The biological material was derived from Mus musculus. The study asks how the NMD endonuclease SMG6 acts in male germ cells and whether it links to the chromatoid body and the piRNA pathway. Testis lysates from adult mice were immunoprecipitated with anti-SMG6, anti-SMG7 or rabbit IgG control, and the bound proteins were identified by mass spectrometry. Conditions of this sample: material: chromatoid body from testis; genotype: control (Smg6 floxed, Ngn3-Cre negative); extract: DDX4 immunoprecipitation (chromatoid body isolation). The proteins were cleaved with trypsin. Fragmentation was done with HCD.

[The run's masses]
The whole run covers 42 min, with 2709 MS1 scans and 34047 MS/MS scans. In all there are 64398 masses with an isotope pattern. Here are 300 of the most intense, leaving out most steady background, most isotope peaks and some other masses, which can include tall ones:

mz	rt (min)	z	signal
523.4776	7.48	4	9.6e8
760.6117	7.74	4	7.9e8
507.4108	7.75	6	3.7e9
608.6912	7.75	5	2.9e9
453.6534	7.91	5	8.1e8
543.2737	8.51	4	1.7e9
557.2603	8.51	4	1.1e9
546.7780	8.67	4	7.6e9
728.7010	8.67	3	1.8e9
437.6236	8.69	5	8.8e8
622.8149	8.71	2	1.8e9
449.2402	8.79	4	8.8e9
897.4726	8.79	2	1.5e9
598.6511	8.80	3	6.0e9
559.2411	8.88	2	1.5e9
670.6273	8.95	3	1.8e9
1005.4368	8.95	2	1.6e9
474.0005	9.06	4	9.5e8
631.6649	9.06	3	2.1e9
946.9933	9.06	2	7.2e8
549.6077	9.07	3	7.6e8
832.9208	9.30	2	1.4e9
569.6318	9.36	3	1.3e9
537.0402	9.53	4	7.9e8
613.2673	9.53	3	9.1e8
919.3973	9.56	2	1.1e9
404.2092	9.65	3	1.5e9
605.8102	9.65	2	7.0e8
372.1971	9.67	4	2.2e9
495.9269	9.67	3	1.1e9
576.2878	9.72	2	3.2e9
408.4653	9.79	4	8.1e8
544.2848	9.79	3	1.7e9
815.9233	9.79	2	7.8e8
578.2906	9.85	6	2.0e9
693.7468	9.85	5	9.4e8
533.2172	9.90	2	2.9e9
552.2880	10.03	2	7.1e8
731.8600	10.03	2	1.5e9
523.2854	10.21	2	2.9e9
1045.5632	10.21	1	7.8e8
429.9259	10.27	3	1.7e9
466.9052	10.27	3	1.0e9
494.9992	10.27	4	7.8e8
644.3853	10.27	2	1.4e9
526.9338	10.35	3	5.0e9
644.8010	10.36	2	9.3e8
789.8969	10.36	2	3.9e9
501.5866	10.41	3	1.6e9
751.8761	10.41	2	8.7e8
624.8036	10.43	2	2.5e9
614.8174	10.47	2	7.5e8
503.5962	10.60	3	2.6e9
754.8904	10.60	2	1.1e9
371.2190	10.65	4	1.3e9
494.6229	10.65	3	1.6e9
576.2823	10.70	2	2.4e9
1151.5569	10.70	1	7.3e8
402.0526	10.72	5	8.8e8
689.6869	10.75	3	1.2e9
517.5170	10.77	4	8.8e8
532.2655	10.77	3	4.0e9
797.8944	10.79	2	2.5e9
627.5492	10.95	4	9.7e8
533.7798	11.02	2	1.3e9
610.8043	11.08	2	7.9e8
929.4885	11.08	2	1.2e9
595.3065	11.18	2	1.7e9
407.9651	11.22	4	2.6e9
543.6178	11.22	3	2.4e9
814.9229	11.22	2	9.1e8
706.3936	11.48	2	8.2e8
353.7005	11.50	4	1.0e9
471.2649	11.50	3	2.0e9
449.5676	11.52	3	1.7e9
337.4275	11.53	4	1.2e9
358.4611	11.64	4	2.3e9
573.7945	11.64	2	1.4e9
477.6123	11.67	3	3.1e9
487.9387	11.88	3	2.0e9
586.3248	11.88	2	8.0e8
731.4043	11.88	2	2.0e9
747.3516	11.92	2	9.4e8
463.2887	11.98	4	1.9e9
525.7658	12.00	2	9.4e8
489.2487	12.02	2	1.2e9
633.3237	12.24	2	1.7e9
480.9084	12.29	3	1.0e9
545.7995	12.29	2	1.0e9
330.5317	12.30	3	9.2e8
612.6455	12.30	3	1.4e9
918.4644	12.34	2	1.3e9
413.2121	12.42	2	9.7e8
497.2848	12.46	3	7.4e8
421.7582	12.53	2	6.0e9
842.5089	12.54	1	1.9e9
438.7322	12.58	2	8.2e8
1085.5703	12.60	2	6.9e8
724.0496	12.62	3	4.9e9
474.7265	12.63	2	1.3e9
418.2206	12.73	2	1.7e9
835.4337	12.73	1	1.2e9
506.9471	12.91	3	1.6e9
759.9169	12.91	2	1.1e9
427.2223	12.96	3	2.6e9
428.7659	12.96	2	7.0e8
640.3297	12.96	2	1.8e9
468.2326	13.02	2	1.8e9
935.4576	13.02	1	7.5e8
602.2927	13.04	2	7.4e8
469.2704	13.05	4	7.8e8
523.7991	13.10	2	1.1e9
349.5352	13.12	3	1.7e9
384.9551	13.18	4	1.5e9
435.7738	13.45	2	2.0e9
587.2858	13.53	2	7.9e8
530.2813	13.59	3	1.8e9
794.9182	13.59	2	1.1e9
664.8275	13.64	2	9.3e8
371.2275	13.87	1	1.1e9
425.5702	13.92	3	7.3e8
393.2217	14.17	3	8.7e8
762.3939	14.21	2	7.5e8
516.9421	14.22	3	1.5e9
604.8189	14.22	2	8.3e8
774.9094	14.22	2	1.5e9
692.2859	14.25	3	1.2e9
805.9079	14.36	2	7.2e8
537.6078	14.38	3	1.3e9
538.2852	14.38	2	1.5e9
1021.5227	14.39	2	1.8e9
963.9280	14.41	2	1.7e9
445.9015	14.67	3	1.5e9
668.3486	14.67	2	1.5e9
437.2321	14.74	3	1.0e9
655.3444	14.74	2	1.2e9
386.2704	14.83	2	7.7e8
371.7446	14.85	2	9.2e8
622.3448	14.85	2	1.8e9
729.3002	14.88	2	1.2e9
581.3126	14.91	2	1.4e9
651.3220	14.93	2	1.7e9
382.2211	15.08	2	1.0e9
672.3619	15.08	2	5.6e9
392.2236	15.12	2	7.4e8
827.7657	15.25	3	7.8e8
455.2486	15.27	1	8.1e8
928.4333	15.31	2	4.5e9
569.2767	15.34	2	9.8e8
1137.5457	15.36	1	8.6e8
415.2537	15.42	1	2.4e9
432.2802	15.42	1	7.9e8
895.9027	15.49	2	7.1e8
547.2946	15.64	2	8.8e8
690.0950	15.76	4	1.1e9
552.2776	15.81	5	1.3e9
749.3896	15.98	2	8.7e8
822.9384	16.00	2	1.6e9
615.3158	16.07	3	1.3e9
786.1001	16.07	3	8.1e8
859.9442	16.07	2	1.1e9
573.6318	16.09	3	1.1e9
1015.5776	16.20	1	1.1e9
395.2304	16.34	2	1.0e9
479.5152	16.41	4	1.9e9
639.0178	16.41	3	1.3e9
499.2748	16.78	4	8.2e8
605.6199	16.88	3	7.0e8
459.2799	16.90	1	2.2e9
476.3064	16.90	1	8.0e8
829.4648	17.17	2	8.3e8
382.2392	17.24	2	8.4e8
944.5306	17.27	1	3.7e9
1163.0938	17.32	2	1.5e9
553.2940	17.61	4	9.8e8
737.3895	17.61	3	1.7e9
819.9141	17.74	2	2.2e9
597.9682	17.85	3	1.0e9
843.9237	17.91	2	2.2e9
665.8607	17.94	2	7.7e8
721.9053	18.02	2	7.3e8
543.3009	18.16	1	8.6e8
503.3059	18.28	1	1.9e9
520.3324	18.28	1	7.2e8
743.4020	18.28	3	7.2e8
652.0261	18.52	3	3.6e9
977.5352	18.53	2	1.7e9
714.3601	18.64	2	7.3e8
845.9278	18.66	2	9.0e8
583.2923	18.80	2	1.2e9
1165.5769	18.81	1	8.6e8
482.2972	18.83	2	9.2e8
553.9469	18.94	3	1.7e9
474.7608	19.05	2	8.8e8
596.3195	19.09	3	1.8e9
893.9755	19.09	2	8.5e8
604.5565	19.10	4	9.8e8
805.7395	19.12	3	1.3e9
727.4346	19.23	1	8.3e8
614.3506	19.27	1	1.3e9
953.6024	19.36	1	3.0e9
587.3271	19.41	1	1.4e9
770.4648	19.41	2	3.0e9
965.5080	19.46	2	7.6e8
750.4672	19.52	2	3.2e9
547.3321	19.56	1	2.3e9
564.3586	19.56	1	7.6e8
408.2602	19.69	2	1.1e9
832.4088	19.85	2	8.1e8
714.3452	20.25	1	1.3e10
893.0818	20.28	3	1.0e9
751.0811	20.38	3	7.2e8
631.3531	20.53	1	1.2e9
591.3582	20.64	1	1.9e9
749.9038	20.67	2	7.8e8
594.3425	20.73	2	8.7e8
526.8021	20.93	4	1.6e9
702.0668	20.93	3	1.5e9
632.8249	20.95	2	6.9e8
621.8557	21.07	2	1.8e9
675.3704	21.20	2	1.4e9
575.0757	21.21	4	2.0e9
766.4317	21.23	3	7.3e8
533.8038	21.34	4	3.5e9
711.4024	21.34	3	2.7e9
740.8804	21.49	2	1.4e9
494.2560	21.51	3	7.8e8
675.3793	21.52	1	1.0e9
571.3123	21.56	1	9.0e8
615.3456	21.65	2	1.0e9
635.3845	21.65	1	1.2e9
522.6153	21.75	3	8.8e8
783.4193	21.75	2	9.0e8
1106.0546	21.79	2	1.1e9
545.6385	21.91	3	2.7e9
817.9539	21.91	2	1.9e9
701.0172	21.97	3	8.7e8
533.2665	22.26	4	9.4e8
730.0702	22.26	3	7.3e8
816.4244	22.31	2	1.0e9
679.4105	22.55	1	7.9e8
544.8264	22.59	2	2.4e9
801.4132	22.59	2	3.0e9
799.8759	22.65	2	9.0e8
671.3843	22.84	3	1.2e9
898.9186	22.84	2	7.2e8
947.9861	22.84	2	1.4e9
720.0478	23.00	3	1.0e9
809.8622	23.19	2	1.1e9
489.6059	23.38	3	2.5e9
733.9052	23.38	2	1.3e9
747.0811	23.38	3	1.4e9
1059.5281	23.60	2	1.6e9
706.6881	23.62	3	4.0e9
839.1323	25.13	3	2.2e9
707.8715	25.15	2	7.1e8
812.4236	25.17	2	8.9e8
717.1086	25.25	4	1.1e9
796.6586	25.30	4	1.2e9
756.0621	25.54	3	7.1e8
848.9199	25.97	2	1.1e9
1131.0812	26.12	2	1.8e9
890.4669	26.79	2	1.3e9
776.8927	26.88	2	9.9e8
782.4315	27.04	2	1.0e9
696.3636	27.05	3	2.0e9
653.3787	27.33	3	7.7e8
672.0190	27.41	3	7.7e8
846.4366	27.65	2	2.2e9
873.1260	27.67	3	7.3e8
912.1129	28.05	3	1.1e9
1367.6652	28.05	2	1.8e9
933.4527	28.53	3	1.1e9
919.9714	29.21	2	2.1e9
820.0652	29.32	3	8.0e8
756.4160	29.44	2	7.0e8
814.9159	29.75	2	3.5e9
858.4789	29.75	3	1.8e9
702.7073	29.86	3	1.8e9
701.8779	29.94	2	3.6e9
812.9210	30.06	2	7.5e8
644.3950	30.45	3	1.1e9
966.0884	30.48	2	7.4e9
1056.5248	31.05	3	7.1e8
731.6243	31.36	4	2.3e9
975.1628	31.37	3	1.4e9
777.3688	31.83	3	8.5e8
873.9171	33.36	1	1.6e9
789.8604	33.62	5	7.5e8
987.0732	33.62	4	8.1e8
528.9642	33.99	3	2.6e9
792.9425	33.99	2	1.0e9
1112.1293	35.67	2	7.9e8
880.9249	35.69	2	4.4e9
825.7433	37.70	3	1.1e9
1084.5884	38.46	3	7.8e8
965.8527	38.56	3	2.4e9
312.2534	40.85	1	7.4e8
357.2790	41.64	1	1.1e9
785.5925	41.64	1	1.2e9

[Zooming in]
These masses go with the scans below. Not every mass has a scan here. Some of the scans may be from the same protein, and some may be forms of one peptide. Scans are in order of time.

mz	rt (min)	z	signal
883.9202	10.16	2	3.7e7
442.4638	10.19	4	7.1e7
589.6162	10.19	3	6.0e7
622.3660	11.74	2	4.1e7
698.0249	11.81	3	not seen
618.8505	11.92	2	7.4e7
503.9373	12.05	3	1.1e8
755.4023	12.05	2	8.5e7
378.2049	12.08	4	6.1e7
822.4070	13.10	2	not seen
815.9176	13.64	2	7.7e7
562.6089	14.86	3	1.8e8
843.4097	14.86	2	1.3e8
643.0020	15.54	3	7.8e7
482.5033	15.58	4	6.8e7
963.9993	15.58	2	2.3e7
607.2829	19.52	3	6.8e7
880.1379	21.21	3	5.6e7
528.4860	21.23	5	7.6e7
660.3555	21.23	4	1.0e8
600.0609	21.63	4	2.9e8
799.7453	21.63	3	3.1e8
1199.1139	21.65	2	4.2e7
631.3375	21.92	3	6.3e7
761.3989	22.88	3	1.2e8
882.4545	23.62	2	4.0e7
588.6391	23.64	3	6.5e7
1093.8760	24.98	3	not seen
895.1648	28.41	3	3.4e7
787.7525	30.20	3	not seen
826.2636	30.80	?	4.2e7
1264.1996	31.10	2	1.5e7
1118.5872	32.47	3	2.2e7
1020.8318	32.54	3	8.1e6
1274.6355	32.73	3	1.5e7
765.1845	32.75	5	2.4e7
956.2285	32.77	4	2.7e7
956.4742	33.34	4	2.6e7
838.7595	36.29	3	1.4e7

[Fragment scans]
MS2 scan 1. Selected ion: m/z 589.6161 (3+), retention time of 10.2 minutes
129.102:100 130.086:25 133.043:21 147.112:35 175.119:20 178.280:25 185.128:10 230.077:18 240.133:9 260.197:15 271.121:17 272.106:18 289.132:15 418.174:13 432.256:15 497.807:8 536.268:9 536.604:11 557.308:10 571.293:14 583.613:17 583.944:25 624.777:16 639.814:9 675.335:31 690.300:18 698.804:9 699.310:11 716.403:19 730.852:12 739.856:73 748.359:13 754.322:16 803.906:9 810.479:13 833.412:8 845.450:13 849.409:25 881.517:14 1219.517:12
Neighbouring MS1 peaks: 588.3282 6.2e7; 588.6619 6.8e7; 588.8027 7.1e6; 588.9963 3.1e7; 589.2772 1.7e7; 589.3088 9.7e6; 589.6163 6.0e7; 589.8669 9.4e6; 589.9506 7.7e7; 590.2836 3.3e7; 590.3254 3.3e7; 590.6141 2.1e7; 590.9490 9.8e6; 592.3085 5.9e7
Peak annotations: y1-H2O = 129.102; y12++ = 739.856; y1 = 147.112; y11++ = 675.335; y1-NH3 = 130.086; parent-NH3+++ = 583.944; a1 = 133.043; b2-NH3 = 272.106; b11++ = 690.300; b2-H2O = 271.121; parent-H2O+++ = 583.613; b12++ = 754.322; b10++ = 624.777; b2 = 289.132; y2 = 260.197; b3 = 418.174; y12-H2O++ = 730.852; y13+++ isotope = 536.604; y13++ = 803.906; y10++ = 639.814; y13+++ = 536.268
Top hit: C[Carbamidomethyl]KEAENSRLC[Carbamidomethyl]MQIK 0.99
Protein: Outer dense fiber protein 2 (Odf2, A3KGV1)

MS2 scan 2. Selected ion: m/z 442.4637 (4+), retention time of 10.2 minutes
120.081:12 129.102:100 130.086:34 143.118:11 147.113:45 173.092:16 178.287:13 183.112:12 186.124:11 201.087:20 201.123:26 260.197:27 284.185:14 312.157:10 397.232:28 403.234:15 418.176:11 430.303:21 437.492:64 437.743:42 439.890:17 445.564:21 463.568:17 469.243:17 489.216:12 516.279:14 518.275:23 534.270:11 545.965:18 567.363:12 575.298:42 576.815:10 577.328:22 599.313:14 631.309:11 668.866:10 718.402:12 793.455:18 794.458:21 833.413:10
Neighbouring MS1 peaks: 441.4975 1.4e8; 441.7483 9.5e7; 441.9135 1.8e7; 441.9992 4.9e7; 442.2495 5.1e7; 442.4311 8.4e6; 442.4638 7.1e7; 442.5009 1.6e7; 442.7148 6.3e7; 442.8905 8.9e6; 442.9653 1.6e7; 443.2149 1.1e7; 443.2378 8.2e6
The same neutral mass as scan 1, at another charge and at about the same time. Recurring here: scan 1's b3, y1 and y2.
Peak annotations: y1-H2O = 129.102; y1 = 147.113; y9++ = 575.298; y1-NH3 = 130.086; y2 = 260.197; y8++ = 518.275; b4 = 489.216; b3 = 418.176; y10-NH3++ = 631.309
Top hit: C[Carbamidomethyl]KEAENSRLC[Carbamidomethyl]MQIK 0.90
Protein: Outer dense fiber protein 2 (Odf2, A3KGV1)

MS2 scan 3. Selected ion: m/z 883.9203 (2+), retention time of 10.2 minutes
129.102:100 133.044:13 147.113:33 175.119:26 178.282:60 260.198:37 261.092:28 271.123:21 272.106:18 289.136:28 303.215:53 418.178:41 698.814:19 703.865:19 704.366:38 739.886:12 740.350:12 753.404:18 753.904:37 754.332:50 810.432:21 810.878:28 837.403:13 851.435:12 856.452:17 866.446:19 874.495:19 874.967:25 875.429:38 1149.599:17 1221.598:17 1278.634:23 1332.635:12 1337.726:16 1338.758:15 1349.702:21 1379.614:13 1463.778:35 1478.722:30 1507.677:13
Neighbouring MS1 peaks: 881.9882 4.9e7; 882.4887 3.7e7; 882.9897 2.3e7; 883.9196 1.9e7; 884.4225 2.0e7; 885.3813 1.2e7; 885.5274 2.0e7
Same neutral mass as scan 2, at another charge and at about the same time. Shared peaks include scan 2's b3, y1 and y2.
Peak annotations: y1-H2O = 129.102; b12++ = 754.332; b3 = 418.178; parent-NH3++ = 875.429; y2 = 260.198; y1 = 147.113; y12 = 1478.722; b2 = 289.136; b13++ = 810.878; y10 = 1278.634; b2-H2O = 271.123; y11 = 1349.702; b2-NH3 = 272.106; y9 = 1149.599; a1 = 133.044; b12 = 1507.677; b11 = 1379.614; y11-NH3 = 1332.635
Top hit: C[Carbamidomethyl]KEAENSRLC[Carbamidomethyl]MQIK 0.90
Protein: Outer dense fiber protein 2 (Odf2, A3KGV1)

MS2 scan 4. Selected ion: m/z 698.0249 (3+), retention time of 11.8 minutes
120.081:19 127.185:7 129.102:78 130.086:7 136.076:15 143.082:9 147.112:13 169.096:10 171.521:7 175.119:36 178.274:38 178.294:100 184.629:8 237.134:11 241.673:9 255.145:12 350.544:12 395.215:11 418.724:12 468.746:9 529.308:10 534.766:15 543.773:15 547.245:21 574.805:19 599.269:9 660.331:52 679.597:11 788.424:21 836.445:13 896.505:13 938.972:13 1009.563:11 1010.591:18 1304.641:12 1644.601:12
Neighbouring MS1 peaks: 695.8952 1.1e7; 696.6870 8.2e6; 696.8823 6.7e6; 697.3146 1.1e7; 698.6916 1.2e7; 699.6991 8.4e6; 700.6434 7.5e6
Peak annotations: y5 = 660.331; y1 = 175.119; y4 = 547.245; y6 = 788.424; Imm-F = 120.081; b9-H2O++ = 534.766; b9++ = 543.773; Imm-Y = 136.076; b7 = 836.445; b11 = 1304.641; b7++ = 418.724
Top hit: LHRQTAEYSAFKLENER 0.90
Protein: Outer dense fiber protein 2 (Odf2, A3KGV1)

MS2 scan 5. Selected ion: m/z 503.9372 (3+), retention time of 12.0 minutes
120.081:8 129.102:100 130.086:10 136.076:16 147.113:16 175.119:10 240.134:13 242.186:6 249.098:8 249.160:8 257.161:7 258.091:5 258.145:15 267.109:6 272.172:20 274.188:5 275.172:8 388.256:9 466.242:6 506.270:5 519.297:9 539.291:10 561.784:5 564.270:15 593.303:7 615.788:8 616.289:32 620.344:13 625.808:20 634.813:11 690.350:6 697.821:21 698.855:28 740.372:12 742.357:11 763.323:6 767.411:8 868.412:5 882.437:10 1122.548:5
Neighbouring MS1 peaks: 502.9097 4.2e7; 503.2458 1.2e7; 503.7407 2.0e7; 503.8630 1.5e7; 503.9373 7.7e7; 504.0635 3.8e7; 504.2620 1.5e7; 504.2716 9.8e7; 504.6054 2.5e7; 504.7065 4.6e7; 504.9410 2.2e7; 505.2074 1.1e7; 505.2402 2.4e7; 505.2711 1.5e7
Peak annotations: y1-H2O = 129.102; y11++ = 698.855; y10-H2O++ = 625.808; y1 = 147.113; y2-NH3 = 258.145; y5 = 620.344; y10++ = 634.813; y7 = 882.437; y1-NH3 = 130.086; y3 = 388.256; y4 = 519.297; y6 = 767.411; Imm-F = 120.081; y2 = 275.172; y2-H2O = 257.161; b2 = 242.186; y11+++ = 466.242; y11-NH3++ = 690.350; b9 = 1122.548; b9++ = 561.784
Top hit: IKEEKDFTMLQK 0.99
Protein: Outer dense fiber protein 2 (Odf2, A3KGV1)

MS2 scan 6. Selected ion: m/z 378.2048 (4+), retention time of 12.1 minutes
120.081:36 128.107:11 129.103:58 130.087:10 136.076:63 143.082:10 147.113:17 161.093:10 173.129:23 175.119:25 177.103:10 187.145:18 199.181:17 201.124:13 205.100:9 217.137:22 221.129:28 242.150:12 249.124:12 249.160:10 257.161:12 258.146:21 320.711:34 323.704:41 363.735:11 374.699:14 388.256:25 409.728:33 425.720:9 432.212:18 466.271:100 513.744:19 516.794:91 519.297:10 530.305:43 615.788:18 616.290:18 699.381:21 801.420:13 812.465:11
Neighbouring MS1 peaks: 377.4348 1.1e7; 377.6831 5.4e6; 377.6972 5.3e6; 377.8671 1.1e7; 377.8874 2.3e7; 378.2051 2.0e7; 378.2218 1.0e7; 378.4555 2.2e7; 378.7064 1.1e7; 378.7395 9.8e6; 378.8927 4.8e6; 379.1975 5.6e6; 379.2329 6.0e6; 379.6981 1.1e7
Same neutral mass as scan 5, in a different charge state and at about the same time. Recurring here: that scan's y1, y3 and y4.
Peak annotations: y1-H2O = 129.103; Imm-F = 120.081; y3 = 388.256; y2-NH3 = 258.146; y1 = 147.113; y2-H2O = 257.161; y4 = 519.297; y1-NH3 = 130.087
Top hit: IKEEKDFTMLQK 0.90
Protein: Outer dense fiber protein 2 (Odf2, A3KGV1)

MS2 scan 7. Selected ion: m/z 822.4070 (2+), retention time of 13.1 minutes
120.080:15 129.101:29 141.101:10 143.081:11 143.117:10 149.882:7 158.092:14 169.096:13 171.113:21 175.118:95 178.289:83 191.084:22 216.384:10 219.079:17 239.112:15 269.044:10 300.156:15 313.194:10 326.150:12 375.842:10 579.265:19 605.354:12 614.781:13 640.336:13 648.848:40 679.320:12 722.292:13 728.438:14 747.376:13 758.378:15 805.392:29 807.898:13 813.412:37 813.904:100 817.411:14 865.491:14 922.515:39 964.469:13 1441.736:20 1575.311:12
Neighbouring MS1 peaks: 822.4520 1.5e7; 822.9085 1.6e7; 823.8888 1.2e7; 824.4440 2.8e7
Peak annotations: parent-NH3++ = 813.904; y1 = 175.118; y11++ = 648.848; y8 = 922.515; parent-H2O++ = 813.412; a2 = 191.084; b10++ = 579.265; b2 = 219.079; y1-NH3 = 158.092; y7 = 865.491; y6 = 728.438; b6 = 722.292; b11++ = 614.781; y11-NH3++ = 640.336
Top hit: SMESMRGHLQAQLR 0.99
Protein: Outer dense fiber protein 2 (Odf2, A3KGV1)

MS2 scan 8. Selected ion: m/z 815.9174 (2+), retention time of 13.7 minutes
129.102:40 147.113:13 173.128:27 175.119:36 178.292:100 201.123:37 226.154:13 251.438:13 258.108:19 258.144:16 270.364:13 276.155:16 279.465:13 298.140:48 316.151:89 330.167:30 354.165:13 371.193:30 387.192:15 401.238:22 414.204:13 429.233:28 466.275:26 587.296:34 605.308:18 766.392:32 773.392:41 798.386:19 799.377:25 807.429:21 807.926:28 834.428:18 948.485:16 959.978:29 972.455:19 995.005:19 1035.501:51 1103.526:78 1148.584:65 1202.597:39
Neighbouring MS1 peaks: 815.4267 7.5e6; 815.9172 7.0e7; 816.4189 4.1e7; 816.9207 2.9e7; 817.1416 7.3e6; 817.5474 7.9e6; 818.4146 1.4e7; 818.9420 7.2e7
Peak annotations: b3 = 316.151; y9 = 1103.526; b3-H2O = 298.140; y1-H2O = 129.102; y10 = 1202.597; b2 = 201.123; y5-H2O = 587.296; y13++ = 766.392; int. TDL = 330.167; b4 = 429.233; a2 = 173.128; a4 = 401.238; y8-NH3 = 972.455; y5 = 605.308; y2-H2O = 258.144; y2 = 276.155; y3-H2O = 387.192; y1 = 147.113
Top hit: VTDLVNQQQSLEEK 0.99
Protein: Outer dense fiber protein 2 (Odf2, A3KGV1)

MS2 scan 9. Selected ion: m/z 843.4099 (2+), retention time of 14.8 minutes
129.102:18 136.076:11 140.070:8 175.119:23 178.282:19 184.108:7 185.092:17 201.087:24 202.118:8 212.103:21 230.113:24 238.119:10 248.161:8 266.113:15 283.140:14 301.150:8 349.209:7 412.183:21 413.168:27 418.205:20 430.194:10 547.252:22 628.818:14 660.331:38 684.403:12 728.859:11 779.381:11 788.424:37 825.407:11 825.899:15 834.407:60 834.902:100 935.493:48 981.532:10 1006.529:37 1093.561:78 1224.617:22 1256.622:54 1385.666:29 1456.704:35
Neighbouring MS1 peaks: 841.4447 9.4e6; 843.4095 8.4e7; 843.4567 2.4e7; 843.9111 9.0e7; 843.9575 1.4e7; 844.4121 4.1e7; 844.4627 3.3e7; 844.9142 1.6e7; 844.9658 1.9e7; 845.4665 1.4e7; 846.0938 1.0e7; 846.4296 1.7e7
Relative to scan 4, this peptide measures about 406.25 Da lighter. Shared peaks include scan 4's y1, y4, y5 and y6. Moved by the same mass: scan 4's b7 to 430.194 (b4 here).
Peak annotations: parent-NH3++ = 834.902; y9 = 1093.561; parent-H2O++ = 834.407; y10 = 1256.622; y7 = 935.493; y5 = 660.331; y6 = 788.424; y8 = 1006.529; y12 = 1456.704; y11 = 1385.666; b4-NH3 = 413.168; int. AE = 201.087; b2 = 230.113; y1 = 175.119; y4 = 547.252; b2-H2O = 212.103; b4-H2O = 412.183; y3 = 418.205; y10++ = 628.818; b3-H2O = 283.140; Imm-Y = 136.076; y12++ = 728.859; y13++ = 779.381; b4 = 430.194; b3 = 301.150; a2 = 202.118
Top hit: QTAEYSAFKLENER 0.99
Protein: Outer dense fiber protein 2 (Odf2, A3KGV1)
Further peaks fit a co-eluting peptide: ALRETLPAEQDLTTK, 2+, precursor 843.46. Ions: y2 = 248.161; y3 = 349.209; b6 = 684.403; b9 = 981.532; b11 = 1224.617

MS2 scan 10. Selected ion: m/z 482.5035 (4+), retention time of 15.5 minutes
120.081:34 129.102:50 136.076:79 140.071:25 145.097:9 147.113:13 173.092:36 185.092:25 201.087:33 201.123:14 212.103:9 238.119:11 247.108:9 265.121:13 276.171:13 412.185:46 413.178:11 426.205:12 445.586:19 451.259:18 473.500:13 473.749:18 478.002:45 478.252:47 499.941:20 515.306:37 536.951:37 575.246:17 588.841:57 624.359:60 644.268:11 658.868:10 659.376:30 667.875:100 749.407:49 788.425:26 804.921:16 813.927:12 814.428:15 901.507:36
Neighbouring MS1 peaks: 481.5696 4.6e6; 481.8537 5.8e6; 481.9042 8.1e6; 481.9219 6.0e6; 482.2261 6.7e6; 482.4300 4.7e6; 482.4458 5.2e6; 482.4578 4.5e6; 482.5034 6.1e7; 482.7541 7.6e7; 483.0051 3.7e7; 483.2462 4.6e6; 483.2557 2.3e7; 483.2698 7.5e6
Against scan 9, the neutral mass is about 241.18 Da heavier. Shifted by that mass, divided by the ion's charge: scan 9's y4 to 788.425 (y6 here), y5 to 901.507 (y7 here), y10++ to 749.407 (y12++ here).
Peak annotations: y11++ = 667.875; Imm-Y = 136.076; y10++ = 624.359; y9++ = 588.841; y1-H2O = 129.102; y12++ = 749.407; parent-NH3++++ = 478.252; b4-H2O = 412.185; parent-H2O++++ = 478.002; y8++ = 515.306; int. TA = 173.092; y7 = 901.507; Imm-F = 120.081; int. AE = 201.087; y6 = 788.425; y12+++ = 499.941; y11+++ = 445.586; y7++ = 451.259; b5-H2O = 575.246; y13-H2O++ = 804.921; y13++ isotope = 814.428; int. FK = 276.171; y1 = 147.113; y13++ = 813.927; y11-H2O++ = 658.868; int. TA-CO = 145.097; b2-H2O = 212.103
Top hit: QTAEYSAFKLENERLK 0.99
Protein: Outer dense fiber protein 2 (Odf2, A3KGV1)

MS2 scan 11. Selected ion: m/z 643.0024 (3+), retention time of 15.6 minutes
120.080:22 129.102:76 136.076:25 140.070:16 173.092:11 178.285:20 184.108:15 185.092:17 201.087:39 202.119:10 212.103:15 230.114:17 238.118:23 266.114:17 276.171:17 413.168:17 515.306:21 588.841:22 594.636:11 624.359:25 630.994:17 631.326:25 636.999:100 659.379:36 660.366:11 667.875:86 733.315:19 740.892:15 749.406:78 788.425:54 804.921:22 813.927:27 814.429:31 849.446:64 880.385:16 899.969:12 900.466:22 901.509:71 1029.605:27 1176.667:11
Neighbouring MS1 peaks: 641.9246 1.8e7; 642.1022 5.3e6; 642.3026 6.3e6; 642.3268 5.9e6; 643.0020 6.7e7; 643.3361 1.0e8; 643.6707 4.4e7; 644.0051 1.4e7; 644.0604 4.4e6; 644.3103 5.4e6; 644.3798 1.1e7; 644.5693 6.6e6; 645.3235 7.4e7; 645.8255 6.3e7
The same neutral mass as scan 10, at another charge and at about the same time. Recurring here: that scan's y6, y7, y8++, y9++, y10++, y11++, y12++ and y13++.
Peak annotations: parent-H2O+++ = 636.999; y11++ = 667.875; y12++ = 749.406; y1-H2O = 129.102; y7 = 901.509; y14++ = 849.446; y6 = 788.425; int. AE = 201.087; y5 = 659.379; y13++ isotope = 814.429; y8 = 1029.605; y13++ = 813.927; y10++ = 624.359; Imm-Y = 136.076; y15++ isotope = 900.466; y9++ = 588.841; y13-H2O++ = 804.921; Imm-F = 120.080; y8++ = 515.306; b7-H2O = 733.315; b4-NH3 = 413.168; b2 = 230.114; int. FK = 276.171; b8-H2O = 880.385; b2-H2O = 212.103; y12-NH3++ = 740.892; y15++ = 899.969; int. TA = 173.092; y9 = 1176.667; a2 = 202.119
Top hit: QTAEYSAFKLENERLK 0.99
Protein: Outer dense fiber protein 2 (Odf2, A3KGV1)

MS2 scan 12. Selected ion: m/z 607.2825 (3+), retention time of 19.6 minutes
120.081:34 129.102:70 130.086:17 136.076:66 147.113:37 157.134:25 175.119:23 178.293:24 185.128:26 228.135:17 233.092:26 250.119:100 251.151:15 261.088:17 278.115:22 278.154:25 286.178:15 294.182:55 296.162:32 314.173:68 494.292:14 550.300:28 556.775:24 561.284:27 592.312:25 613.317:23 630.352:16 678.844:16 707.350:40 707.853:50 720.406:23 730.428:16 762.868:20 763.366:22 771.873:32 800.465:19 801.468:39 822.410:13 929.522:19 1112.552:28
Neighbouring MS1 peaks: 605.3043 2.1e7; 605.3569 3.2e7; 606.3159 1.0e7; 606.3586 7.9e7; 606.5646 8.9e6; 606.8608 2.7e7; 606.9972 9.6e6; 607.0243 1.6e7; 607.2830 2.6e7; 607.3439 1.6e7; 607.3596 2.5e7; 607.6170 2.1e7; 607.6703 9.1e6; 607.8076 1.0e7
Peak annotations: a2 = 250.119; y1-H2O = 129.102; Imm-Y = 136.076; y12++ isotope = 707.853; y12++ = 707.350; y1 = 147.113; y13++ = 771.873; y9 = 1112.552; y2 = 278.154; y5 = 592.312; y9++ = 556.775; y10++ = 613.317; y6 = 720.406; y13-NH3++ = 763.366; b2 = 278.115; y13-H2O++ = 762.868; b2-NH3 = 261.088; y1-NH3 = 130.086; int. QV = 228.135; y11++ = 678.844
Top hit: NYEGMIDNYKSQVMK 0.99
Protein: Outer dense fiber protein 2 (Odf2, A3KGV1)

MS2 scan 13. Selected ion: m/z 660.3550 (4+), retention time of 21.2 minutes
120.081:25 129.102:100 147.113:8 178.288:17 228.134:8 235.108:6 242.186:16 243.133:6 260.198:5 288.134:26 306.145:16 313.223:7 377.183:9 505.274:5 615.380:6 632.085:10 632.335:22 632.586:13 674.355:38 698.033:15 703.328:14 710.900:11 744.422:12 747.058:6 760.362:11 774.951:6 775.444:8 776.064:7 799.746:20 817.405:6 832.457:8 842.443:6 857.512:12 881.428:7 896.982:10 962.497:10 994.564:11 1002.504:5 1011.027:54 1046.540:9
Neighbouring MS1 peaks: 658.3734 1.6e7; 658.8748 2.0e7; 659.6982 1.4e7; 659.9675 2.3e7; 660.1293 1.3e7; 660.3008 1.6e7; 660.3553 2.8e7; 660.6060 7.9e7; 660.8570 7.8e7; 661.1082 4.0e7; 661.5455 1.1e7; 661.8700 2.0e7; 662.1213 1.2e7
Peak annotations: y1-H2O = 129.102; y17++ = 1011.027; y17+++ = 674.355; int. ASF-H2O = 288.134; Imm-F = 120.081; b17+++ = 632.335; y21+++ = 799.746; int. ASF = 306.145; b2 = 242.186; y18+++ = 698.033; y6 = 744.422; y7 = 857.512; y8 = 994.564; y12++ = 710.900; y22++++ = 632.085; y16++ = 962.497; y15++ = 896.982; y18++ = 1046.540; int. ASFA = 377.183; y14++ = 832.457; y1 = 147.113; int. LN = 228.134; y20+++ = 776.064; b3 = 313.223; y13++ = 774.951; int. SF = 235.108; y19+++ = 747.058; int. LE = 243.133; y22+++ = 842.443; y5 = 615.380; y17-NH3++ = 1002.504; y2 = 260.198
Top hit: LKASFAPMEDKLNQAHLEVQQLK 0.99
Protein: Outer dense fiber protein 2 (Odf2, A3KGV1)

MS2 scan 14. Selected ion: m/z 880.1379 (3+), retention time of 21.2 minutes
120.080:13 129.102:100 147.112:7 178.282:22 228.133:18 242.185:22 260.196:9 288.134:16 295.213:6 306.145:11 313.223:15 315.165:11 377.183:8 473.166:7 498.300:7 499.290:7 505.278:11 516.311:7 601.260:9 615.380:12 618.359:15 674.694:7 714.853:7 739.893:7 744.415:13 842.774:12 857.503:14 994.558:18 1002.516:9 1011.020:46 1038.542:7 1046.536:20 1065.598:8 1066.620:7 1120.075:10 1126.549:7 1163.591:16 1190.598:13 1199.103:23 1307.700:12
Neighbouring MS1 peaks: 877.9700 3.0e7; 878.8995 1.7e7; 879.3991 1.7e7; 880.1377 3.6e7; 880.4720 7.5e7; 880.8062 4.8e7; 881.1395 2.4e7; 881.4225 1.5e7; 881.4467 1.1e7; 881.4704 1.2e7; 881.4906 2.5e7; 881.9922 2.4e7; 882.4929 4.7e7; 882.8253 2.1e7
Same neutral mass as scan 13, in a different charge state and at about the same time. The peaks in common include that scan's y1, y2, y5, y6, y7, y8, y17++ and y18++.
Peak annotations: y1-H2O = 129.102; y17++ = 1011.020; y21++ = 1199.103; b2 = 242.185; y18++ = 1046.536; int. LN = 228.133; y8 = 994.558; int. ASF-H2O = 288.134; y20++ = 1163.591; b6 = 618.359; b3 = 313.223; y7 = 857.503; y6 = 744.415; Imm-F = 120.080; y21-NH3++ = 1190.598; y5 = 615.380; y11 = 1307.700; int. ASF = 306.145; y19++ = 1120.075; int. PMEDK = 601.260; y17-NH3++ = 1002.516; y2 = 260.196; int. ASFA = 377.183; y9 = 1065.598; y1 = 147.112; y4-H2O = 498.300; int. PMED = 473.166; b13-NH3++ = 714.853; y4 = 516.311; y4-NH3 = 499.290; b3-H2O = 295.213
Top hit: LKASFAPMEDKLNQAHLEVQQLK 0.99
Protein: Outer dense fiber protein 2 (Odf2, A3KGV1)

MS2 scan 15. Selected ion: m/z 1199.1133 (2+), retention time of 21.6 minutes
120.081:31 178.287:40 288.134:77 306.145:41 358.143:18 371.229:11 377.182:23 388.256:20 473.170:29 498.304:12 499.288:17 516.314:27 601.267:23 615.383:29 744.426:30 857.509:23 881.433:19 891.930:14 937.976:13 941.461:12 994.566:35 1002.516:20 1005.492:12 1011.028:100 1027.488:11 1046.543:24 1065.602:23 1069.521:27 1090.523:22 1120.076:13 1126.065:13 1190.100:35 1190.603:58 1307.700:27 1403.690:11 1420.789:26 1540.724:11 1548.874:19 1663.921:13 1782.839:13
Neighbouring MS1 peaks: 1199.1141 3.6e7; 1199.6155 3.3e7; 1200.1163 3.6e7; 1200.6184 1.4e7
Compared with scan 13, this peptide measures about 241.18 Da lighter. Shared peaks include that scan's y5, y6, y7, y8, y17++ and y18++.
Peak annotations: y17++ = 1011.028; b3-H2O = 288.134; parent-NH3++ = 1190.603; b3 = 306.145; y8 = 994.566; parent-H2O++ = 1190.100; Imm-F = 120.081; y6 = 744.426; y5 = 615.383; int. PMED = 473.170; y4 = 516.314; y11 = 1307.700; b19++ = 1069.521; y12 = 1420.789; y18++ = 1046.543; y7 = 857.509; int. PMEDK = 601.267; b4 = 377.182; y9 = 1065.602; b10 = 1090.523; y17-NH3++ = 1002.516; y3 = 388.256; y13 = 1548.874; int. PME = 358.143; y4-NH3 = 499.288; b16++ = 891.930; b16 = 1782.839; b20++ = 1126.065; y14 = 1663.921; y19++ = 1120.076; b17++ = 941.461; y4-H2O = 498.304; b18++ = 1005.492; y3-NH3 = 371.229; b14 = 1540.724
Top hit: ASFAPMEDKLNQAHLEVQQLK 0.99
Protein: Outer dense fiber protein 2 (Odf2, A3KGV1)

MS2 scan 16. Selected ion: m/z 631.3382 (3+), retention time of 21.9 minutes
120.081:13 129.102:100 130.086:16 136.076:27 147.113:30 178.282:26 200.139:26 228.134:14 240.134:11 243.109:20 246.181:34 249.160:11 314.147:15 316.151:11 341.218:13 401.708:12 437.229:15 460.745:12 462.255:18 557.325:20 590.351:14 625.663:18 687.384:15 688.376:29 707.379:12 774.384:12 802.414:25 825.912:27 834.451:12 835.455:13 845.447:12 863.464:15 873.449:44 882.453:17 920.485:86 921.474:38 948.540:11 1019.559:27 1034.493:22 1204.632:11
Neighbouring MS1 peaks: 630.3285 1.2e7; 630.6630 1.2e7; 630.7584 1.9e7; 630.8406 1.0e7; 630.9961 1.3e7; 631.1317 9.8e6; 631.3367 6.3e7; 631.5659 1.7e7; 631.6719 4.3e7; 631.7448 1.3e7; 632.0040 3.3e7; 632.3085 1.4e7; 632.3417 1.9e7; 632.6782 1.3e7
Peak annotations: y1-H2O = 129.102; y8 = 920.485; b8 = 873.449; y2 = 246.181; y1 = 147.113; b6 = 688.376; y15++ = 825.912; y9 = 1019.559; b7 = 802.414; b5 = 557.325; y4 = 462.255; parent-NH3+++ = 625.663; y16++ = 882.453; y1-NH3 = 130.086; b8++ = 437.229; y7 = 863.464; y5 = 590.351; int. AVG = 228.134; y8++ = 460.745; y7-H2O = 845.447; b7++ = 401.708; int. IDS = 316.151; y11 = 1204.632
Top hit: KIDSLMNAVGC[Carbamidomethyl]LKSEVK 0.99
Protein: Outer dense fiber protein 2 (Odf2, A3KGV1)

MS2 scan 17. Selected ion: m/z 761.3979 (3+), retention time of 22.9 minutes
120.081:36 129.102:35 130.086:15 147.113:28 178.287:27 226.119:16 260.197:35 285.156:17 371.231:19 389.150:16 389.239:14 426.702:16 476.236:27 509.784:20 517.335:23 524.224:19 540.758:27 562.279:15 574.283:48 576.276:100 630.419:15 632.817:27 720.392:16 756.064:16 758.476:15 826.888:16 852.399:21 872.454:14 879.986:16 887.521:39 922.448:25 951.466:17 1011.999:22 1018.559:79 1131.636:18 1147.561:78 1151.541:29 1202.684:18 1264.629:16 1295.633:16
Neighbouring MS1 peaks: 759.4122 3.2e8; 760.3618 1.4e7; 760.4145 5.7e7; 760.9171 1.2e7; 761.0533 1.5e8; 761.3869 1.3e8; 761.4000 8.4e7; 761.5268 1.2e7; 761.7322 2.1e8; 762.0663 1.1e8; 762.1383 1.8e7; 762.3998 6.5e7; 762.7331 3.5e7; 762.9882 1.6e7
Peak annotations: b11++ = 576.276; y8 = 1018.559; y7 = 887.521; y2 = 260.197; y1-H2O = 129.102; b11 = 1151.541; y1 = 147.113; b12++ = 632.817; b10++ = 540.758; b9++ = 476.236; y4 = 517.335; b18++ = 1011.999; b8 = 852.399; y8++ = 509.784; y3-H2O = 371.231; b5 = 524.224; y9 = 1131.636; y10 = 1202.684; b9 = 951.466; int. MEQ = 389.150; b8++ = 426.702; b15++ = 826.888; y15++ = 879.986; b12 = 1264.629; y6 = 758.476; y5 = 630.419; y1-NH3 = 130.086; y3 = 389.239
Top hit: SGNQHKAEVEAIMEQLKELK 0.99
Protein: Outer dense fiber protein 2 (Odf2, A3KGV1)
Further peaks fit a co-eluting peptide: IGNFTIQNVFPQSDGDSSKVK, 3+, precursor 761.05. Ions: b3 = 285.156; y7 = 720.392; y9 = 922.448; y11 = 1147.561

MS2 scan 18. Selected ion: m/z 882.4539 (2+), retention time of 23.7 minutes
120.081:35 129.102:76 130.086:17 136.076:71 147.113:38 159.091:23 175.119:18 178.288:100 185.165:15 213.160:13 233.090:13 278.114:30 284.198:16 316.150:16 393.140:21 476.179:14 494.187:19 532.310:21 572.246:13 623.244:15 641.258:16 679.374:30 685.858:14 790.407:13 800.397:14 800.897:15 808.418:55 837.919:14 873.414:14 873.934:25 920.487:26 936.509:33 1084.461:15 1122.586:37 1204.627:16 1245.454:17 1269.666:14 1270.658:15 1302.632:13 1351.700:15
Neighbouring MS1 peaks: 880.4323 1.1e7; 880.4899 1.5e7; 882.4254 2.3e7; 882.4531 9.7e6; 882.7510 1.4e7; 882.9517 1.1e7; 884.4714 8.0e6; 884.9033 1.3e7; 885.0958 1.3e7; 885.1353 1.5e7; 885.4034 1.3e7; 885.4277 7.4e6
Relative to scan 16, the neutral mass is about 128.10 Da lighter. Recurring here: that scan's y1, y8 and y11.
Peak annotations: y1-H2O = 129.102; y1 = 147.113; y8 = 920.487; parent-NH3++ = 873.934; y1-NH3 = 130.086; y11 = 1204.627; b3 = 316.150; b15-NH3++ = 800.897; b15-H2O++ = 800.397
Top hit: IDSLMNAVGC[Carbamidomethyl]LKSEVK 0.90
Protein: Outer dense fiber protein 2 (Odf2, A3KGV1)

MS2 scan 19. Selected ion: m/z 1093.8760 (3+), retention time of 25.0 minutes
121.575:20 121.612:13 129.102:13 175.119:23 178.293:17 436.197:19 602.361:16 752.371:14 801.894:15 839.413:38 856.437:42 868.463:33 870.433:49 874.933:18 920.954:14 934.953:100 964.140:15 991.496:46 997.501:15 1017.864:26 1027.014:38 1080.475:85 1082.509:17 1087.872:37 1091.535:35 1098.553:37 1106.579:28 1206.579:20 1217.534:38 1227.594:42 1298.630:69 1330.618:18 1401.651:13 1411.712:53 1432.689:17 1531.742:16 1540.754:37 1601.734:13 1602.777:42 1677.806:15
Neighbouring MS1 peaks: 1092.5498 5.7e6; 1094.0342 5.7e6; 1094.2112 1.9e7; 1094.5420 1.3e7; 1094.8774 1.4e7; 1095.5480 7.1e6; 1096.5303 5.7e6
Peak annotations: b15++ = 934.953; y11 = 1298.630; y12 = 1411.712; b14++ = 870.433; b16++ = 991.496; y10 = 1227.594; y14++ = 839.413; b17++ = 1027.014; parent-H2O+++ = 1087.872; y13 = 1540.754; y9 = 1098.553; b18++ = 1091.535; y7 = 868.463; y1 = 175.119; b20++ = 1206.579; y15++ = 874.933; b22-H2O++ = 1330.618; b11 = 1432.689; y5 = 602.361; y14 = 1677.806; y8 = 997.501; y24+++ = 964.140
Top hit: FLEERKEELEEVAHELAETEHENTVLR 0.90
Protein: Outer dense fiber protein 2 (Odf2, A3KGV1)

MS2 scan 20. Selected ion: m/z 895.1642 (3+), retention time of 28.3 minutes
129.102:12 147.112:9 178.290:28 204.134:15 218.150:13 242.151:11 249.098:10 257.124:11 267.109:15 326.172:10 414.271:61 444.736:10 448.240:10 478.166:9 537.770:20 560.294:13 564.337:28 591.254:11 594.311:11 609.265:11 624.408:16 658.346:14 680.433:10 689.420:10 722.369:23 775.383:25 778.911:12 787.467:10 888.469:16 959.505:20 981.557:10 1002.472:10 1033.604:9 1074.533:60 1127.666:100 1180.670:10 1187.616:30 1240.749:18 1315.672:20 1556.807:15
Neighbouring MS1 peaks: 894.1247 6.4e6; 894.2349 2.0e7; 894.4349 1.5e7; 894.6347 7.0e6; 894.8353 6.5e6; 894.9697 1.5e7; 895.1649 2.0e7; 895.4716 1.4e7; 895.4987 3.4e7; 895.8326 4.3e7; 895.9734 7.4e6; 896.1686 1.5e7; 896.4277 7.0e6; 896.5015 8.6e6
Peak annotations: y10 = 1127.666; b9 = 1074.533; b10 = 1187.616; y10++ = 564.337; b6 = 775.383; b12++ = 722.369; b9++ = 537.770; b8 = 959.505; b11 = 1315.672; y11 = 1240.749; b7 = 888.469; b13 = 1556.807; b11++ = 658.346; b4 = 560.294; y2 = 218.150; y1-H2O = 129.102; b13++ = 778.911; b10++ = 594.311; int. QQ = 257.124; int. QL = 242.151; int. LPD = 326.172; y6 = 689.420; int. PDILKI = 680.433; b7++ = 444.736; y4 = 448.240; y1 = 147.112
Top hit: RQFQSQLADLQQLPDILKITEAK 0.99
Protein: Outer dense fiber protein 2 (Odf2, A3KGV1)

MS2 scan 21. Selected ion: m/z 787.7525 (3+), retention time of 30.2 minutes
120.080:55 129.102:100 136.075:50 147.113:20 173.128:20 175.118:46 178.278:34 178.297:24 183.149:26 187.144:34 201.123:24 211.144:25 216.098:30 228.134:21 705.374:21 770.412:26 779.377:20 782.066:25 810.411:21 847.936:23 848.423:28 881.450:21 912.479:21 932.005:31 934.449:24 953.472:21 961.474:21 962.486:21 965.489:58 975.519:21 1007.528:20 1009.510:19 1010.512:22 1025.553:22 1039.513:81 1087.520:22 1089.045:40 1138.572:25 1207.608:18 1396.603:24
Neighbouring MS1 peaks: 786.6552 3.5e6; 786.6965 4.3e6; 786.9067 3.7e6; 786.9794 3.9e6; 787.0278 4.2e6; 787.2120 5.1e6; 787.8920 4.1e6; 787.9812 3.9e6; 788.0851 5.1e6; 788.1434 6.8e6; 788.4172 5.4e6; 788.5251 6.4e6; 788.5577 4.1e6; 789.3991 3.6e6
Peak annotations: Imm-Y = 136.075; y1 = 175.118; parent-NH3+++ = 782.066; b8 = 912.479; y7 = 1007.528; y9 = 1207.608
Top hit: SALRELNQIEAELNKYWQR 0.60
Protein: Nucleoporin NUP188 (Nup188, Q6ZQH8), if the peptide is right

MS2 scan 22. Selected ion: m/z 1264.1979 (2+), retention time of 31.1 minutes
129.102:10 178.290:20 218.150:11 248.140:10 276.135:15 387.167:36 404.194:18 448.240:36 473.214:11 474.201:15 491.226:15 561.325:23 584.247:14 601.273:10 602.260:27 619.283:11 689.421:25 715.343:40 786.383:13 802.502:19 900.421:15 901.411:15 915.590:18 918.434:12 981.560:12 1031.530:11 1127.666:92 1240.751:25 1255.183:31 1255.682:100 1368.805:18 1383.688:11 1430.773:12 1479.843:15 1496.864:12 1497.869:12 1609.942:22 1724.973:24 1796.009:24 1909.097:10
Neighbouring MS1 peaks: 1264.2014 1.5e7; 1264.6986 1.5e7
Relative to scan 20, the neutral mass is about 156.09 Da lighter. Recurring here: scan 20's y2, y4, y6, y10 and y11. Moved by the same mass: that scan's b4 to 404.194 (b3 here), b6 to 619.283 (b5 here), b9 to 918.434 (b8 here), b10 to 1031.530 (b9 here).
Peak annotations: parent-NH3++ = 1255.682; y10 = 1127.666; b6-NH3 = 715.343; y4 = 448.240; b3-NH3 = 387.167; parent-H2O++ = 1255.183; b5-NH3 = 602.260; y11 = 1240.751; y6 = 689.421; y15 = 1724.973; y16 = 1796.009; y5 = 561.325; y14 = 1609.942; y7 = 802.502; b3 = 404.194; y8 = 915.590; y12 = 1368.805; b8-NH3 = 901.411; y13-NH3 = 1479.843; b4-NH3 = 474.201; b8-H2O = 900.421; b4 = 491.226; b2 = 276.135; b7-NH3 = 786.383; y13 = 1496.864; y13 isotope = 1497.869; b8 = 918.434; b9 = 1031.530; b12-NH3 = 1383.688; b5 = 619.283; y2 = 218.150; b4-H2O = 473.214; a2 = 248.140; y1-H2O = 129.102; b5-H2O = 601.273; y17 = 1909.097
Top hit: QFQSQLADLQQLPDILKITEAK 0.99
Protein: Outer dense fiber protein 2 (Odf2, A3KGV1)

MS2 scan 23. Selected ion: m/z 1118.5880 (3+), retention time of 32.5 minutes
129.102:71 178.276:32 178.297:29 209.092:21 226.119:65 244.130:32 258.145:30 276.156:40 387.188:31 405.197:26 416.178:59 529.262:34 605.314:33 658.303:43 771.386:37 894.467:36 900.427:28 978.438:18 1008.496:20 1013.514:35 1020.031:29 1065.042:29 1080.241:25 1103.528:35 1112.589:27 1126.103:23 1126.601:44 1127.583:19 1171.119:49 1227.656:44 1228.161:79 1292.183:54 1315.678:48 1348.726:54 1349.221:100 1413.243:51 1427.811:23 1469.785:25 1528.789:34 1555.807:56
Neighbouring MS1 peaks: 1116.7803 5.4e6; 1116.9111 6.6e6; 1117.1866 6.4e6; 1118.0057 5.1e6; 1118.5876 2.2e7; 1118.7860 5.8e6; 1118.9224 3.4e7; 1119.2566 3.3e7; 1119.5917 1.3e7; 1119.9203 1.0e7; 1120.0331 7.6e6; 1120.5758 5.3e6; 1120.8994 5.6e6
Relative to scan 8, the neutral mass is about 1722.92 Da heavier. Shared peaks include that scan's y2, y5 and y9.
Peak annotations: y23++ isotope = 1349.221; y21++ isotope = 1228.161; y1-H2O = 129.102; b2-H2O = 226.119; b4 = 416.178; y27++ = 1555.807; y23++ = 1348.726; y22++ = 1292.183; y24++ = 1413.243; y20++ = 1171.119; y11 = 1315.678; b10 = 1126.601; y21++ = 1227.656; b6 = 658.303; y2 = 276.156; b7 = 771.386; b9 = 1013.514; y9 = 1103.528; b5 = 529.262; y5 = 605.314; b2 = 244.130; y3-H2O = 387.188; y2-H2O = 258.145; b18++ = 1020.031; y18++ = 1065.042; b8 = 900.427; parent-H2O+++ = 1112.589; y3 = 405.197; y25++ = 1469.785; y28+++ = 1080.241; b20++ = 1126.103; y17++ = 1008.496
Top hit: DKGDLELEIIVLNDRVTDLVNQQQSLEEK 0.99
Protein: Outer dense fiber protein 2 (Odf2, A3KGV1)

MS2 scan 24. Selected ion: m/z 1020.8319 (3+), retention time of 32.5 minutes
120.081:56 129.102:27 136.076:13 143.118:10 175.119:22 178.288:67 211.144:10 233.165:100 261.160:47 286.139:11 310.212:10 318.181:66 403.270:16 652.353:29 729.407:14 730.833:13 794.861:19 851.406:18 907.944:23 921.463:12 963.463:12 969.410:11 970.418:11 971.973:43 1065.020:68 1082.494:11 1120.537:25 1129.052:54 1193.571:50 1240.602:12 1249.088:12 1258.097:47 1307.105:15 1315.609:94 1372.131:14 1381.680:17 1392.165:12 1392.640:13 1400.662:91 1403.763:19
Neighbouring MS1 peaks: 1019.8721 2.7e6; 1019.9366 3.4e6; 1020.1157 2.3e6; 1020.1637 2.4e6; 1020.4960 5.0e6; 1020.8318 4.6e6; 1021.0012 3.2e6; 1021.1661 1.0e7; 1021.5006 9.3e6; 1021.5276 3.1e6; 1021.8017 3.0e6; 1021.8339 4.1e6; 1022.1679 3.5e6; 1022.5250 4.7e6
Peak annotations: a2 = 233.165; y21++ = 1315.609; y23++ = 1400.662; y17++ = 1065.020; b3 = 318.181; Imm-F = 120.081; y18++ = 1129.052; y19++ = 1193.571; y20++ = 1258.097; b2 = 261.160; y15++ = 971.973; y5 = 652.353; y9-NH3 = 1120.537; y14++ = 907.944; y1 = 175.119; y12++ = 794.861; y13++ = 851.406; y21-NH3++ = 1307.105; y11++ = 730.833; Imm-Y = 136.076; y20-H2O++ = 1249.088; y15-NH3++ = 963.463; int. GLD = 286.139
Top hit: FLGLDEEQSVQLLQC[Carbamidomethyl]YLQEDYRGTR 0.99
Protein: Nucleoporin NUP188 (Nup188, Q6ZQH8)

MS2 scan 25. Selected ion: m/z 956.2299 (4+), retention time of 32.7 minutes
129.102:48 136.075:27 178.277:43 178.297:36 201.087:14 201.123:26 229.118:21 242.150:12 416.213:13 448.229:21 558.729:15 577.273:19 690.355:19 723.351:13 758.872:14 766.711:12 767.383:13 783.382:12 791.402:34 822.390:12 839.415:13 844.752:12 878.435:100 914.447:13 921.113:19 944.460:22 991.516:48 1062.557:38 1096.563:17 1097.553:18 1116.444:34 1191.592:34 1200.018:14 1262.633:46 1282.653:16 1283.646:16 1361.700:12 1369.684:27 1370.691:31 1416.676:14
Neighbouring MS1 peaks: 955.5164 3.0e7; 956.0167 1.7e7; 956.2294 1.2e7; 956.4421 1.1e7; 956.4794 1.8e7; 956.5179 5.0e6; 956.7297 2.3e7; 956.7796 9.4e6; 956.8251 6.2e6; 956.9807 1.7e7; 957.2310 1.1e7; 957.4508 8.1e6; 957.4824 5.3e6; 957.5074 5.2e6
Peak annotations: y7 = 878.435; y8 = 991.516; y11 = 1262.633; y9 = 1062.557; y6 = 791.402; y10 = 1191.592; Imm-Y = 136.075; int. LS = 201.123; b25+++ = 944.460; int. DL = 229.118; y3 = 448.229; y4 = 577.273; y5 = 690.355; b2 = 201.087; b4 = 416.213; b20+++ = 766.711; y12 = 1361.700; int. QL = 242.150
Top hit: AEKSEEYAEQLHVQLADKDLYVAEALSTLESWR 0.90
Protein: Outer dense fiber protein 2 (Odf2, A3KGV1)

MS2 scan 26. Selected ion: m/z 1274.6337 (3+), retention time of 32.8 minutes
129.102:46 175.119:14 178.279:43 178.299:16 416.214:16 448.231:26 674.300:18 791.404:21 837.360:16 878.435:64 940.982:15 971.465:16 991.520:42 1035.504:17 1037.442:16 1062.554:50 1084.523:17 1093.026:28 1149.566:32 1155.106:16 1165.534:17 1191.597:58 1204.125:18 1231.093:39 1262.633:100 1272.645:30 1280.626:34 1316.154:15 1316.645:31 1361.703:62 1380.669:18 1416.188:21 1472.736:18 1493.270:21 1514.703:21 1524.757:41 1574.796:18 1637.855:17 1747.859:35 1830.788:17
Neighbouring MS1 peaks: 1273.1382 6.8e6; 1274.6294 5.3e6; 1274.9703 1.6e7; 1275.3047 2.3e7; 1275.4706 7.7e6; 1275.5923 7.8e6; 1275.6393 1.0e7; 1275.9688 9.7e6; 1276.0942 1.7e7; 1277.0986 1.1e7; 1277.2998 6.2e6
Same neutral mass as scan 25, at another charge and at about the same time. Shared peaks include scan 25's y3, y6, y7, y8, y9, y10, y11 and y12.
Peak annotations: y11 = 1262.633; y7 = 878.435; y12 = 1361.703; y10 = 1191.597; y9 = 1062.554; y8 = 991.520; y13 = 1524.757; b21++ = 1231.093; b22++ = 1280.626; b20++ = 1149.566; b23++ isotope = 1316.645; y22++ = 1272.645; b19++ = 1093.026; y3 = 448.231; y26++ = 1493.270; b13 = 1514.703; b25++ = 1416.188; y6 = 791.404; b26++ = 1472.736; b24++ = 1380.669; b6 = 674.300; y21++ = 1204.125; y27++ = 1574.796; b18++ = 1035.504; y14 = 1637.855; b17++ = 971.465; b4 = 416.214; b9 = 1037.442; b7 = 837.360; y16++ = 940.982; b23++ = 1316.154; y1 = 175.119
Top hit: AEKSEEYAEQLHVQLADKDLYVAEALSTLESWR 0.99
Protein: Outer dense fiber protein 2 (Odf2, A3KGV1)

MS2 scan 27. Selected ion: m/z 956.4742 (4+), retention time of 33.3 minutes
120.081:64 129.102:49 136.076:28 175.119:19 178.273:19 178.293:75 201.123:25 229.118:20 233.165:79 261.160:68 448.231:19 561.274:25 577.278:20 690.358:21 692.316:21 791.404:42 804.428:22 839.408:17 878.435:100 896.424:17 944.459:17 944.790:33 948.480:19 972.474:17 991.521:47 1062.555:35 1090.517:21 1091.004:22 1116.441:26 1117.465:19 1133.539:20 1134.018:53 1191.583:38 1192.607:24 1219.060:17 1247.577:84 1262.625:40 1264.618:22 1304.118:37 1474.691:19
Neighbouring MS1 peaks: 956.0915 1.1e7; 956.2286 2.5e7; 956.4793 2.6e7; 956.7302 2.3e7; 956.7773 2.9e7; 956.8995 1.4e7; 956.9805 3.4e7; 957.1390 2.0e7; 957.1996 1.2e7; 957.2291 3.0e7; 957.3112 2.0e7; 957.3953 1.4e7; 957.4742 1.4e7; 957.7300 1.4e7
Peak annotations: y7 = 878.435; y8 = 991.521; y6 = 791.404; y11 = 1262.625; y10 = 1191.583; y9 = 1062.555; b25+++ isotope = 944.790; Imm-Y = 136.076; y5 = 690.358; y4 = 577.278; y3 = 448.231; y1 = 175.119; b25+++ = 944.459
Top hit: AEKSEEYAEQLHVQLADKDLYVAEALSTLESWR selected as M+1 0.40; else AEKSEEYAEQLHVQ[Deamidated]LADKDLYVAEALSTLESWR 0.20; else AEKSEEYAEQ[Deamidated]LHVQLADKDLYVAEALSTLESWR 0.20
Protein: Outer dense fiber protein 2 (Odf2, A3KGV1), if the peptide is right

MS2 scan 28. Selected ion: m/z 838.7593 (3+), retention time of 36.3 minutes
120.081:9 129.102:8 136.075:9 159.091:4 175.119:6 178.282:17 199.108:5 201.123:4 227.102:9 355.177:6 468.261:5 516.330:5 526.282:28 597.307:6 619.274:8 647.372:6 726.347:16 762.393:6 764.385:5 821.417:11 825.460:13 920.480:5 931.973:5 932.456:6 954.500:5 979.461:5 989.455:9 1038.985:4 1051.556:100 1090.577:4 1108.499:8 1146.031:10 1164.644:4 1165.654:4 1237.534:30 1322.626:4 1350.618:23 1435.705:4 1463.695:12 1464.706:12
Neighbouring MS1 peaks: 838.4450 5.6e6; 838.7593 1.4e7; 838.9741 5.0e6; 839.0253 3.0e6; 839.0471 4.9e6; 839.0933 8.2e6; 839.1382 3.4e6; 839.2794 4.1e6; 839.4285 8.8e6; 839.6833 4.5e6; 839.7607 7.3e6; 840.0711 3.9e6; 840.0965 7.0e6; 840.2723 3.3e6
Peak annotations: no ion series assigned
Top hit: unknown

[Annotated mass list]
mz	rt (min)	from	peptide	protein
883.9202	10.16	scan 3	C[Carbamidomethyl]KEAENSRLC[Carbamidomethyl]MQIK	Odf2
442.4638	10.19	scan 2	C[Carbamidomethyl]KEAENSRLC[Carbamidomethyl]MQIK	Odf2
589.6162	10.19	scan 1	C[Carbamidomethyl]KEAENSRLC[Carbamidomethyl]MQIK	Odf2
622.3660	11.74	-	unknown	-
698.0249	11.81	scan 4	LHRQTAEYSAFKLENER	Odf2
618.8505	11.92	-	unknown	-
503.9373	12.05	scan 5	IKEEKDFTMLQK	Odf2
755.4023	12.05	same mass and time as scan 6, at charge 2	IKEEKDFTMLQK	Odf2
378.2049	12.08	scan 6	IKEEKDFTMLQK	Odf2
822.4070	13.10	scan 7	SMESMRGHLQAQLR	Odf2
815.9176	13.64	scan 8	VTDLVNQQQSLEEK	Odf2
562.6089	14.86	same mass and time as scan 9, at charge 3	QTAEYSAFKLENER	Odf2
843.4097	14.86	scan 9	QTAEYSAFKLENER	Odf2
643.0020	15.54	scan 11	QTAEYSAFKLENERLK	Odf2
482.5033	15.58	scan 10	QTAEYSAFKLENERLK	Odf2
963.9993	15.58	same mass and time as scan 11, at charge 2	QTAEYSAFKLENERLK	Odf2
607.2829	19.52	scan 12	NYEGMIDNYKSQVMK	Odf2
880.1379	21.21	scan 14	LKASFAPMEDKLNQAHLEVQQLK	Odf2
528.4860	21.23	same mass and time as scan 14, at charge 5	LKASFAPMEDKLNQAHLEVQQLK	Odf2
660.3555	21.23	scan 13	LKASFAPMEDKLNQAHLEVQQLK	Odf2
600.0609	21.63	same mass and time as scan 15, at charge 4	ASFAPMEDKLNQAHLEVQQLK	Odf2
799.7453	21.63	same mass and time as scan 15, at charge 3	ASFAPMEDKLNQAHLEVQQLK	Odf2
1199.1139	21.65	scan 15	ASFAPMEDKLNQAHLEVQQLK	Odf2
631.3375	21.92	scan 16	KIDSLMNAVGC[Carbamidomethyl]LKSEVK	Odf2
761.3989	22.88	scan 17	SGNQHKAEVEAIMEQLKELK	Odf2
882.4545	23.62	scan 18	IDSLMNAVGC[Carbamidomethyl]LKSEVK	Odf2
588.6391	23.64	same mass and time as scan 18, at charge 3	IDSLMNAVGC[Carbamidomethyl]LKSEVK	Odf2
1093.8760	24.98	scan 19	FLEERKEELEEVAHELAETEHENTVLR	Odf2
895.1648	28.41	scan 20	RQFQSQLADLQQLPDILKITEAK	Odf2
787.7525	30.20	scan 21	SALRELNQIEAELNKYWQR (uncertain)	Nup188, if the peptide is right
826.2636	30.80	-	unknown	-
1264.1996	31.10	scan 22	QFQSQLADLQQLPDILKITEAK	Odf2
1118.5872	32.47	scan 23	DKGDLELEIIVLNDRVTDLVNQQQSLEEK	Odf2
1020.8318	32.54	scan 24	FLGLDEEQSVQLLQC[Carbamidomethyl]YLQEDYRGTR	Nup188
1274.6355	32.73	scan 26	AEKSEEYAEQLHVQLADKDLYVAEALSTLESWR	Odf2
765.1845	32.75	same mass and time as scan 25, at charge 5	AEKSEEYAEQLHVQLADKDLYVAEALSTLESWR	Odf2
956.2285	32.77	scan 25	AEKSEEYAEQLHVQLADKDLYVAEALSTLESWR	Odf2
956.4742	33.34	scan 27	AEKSEEYAEQLHVQLADKDLYVAEALSTLESWR selected as M+1 (only a guess)	Odf2, if the peptide is right
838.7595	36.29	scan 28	unknown	-

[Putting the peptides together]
- Scans 1, 2, 3, 4, 5, 6, 7, 8, 9, 10, 11, 12, 13, 14, 15, 16, 17, 18, 19, 20, 22, 23, 25 and 26: 18 peptides of Outer dense fiber protein 2 (Odf2, A3KGV1). These scans cover residues 126-142, 154-180, 186-197, 341-368, 373-392, 413-445, 454-482, 494-533, 538-552 and 587-609 of its 830 residues. Scan 27 may belong here too.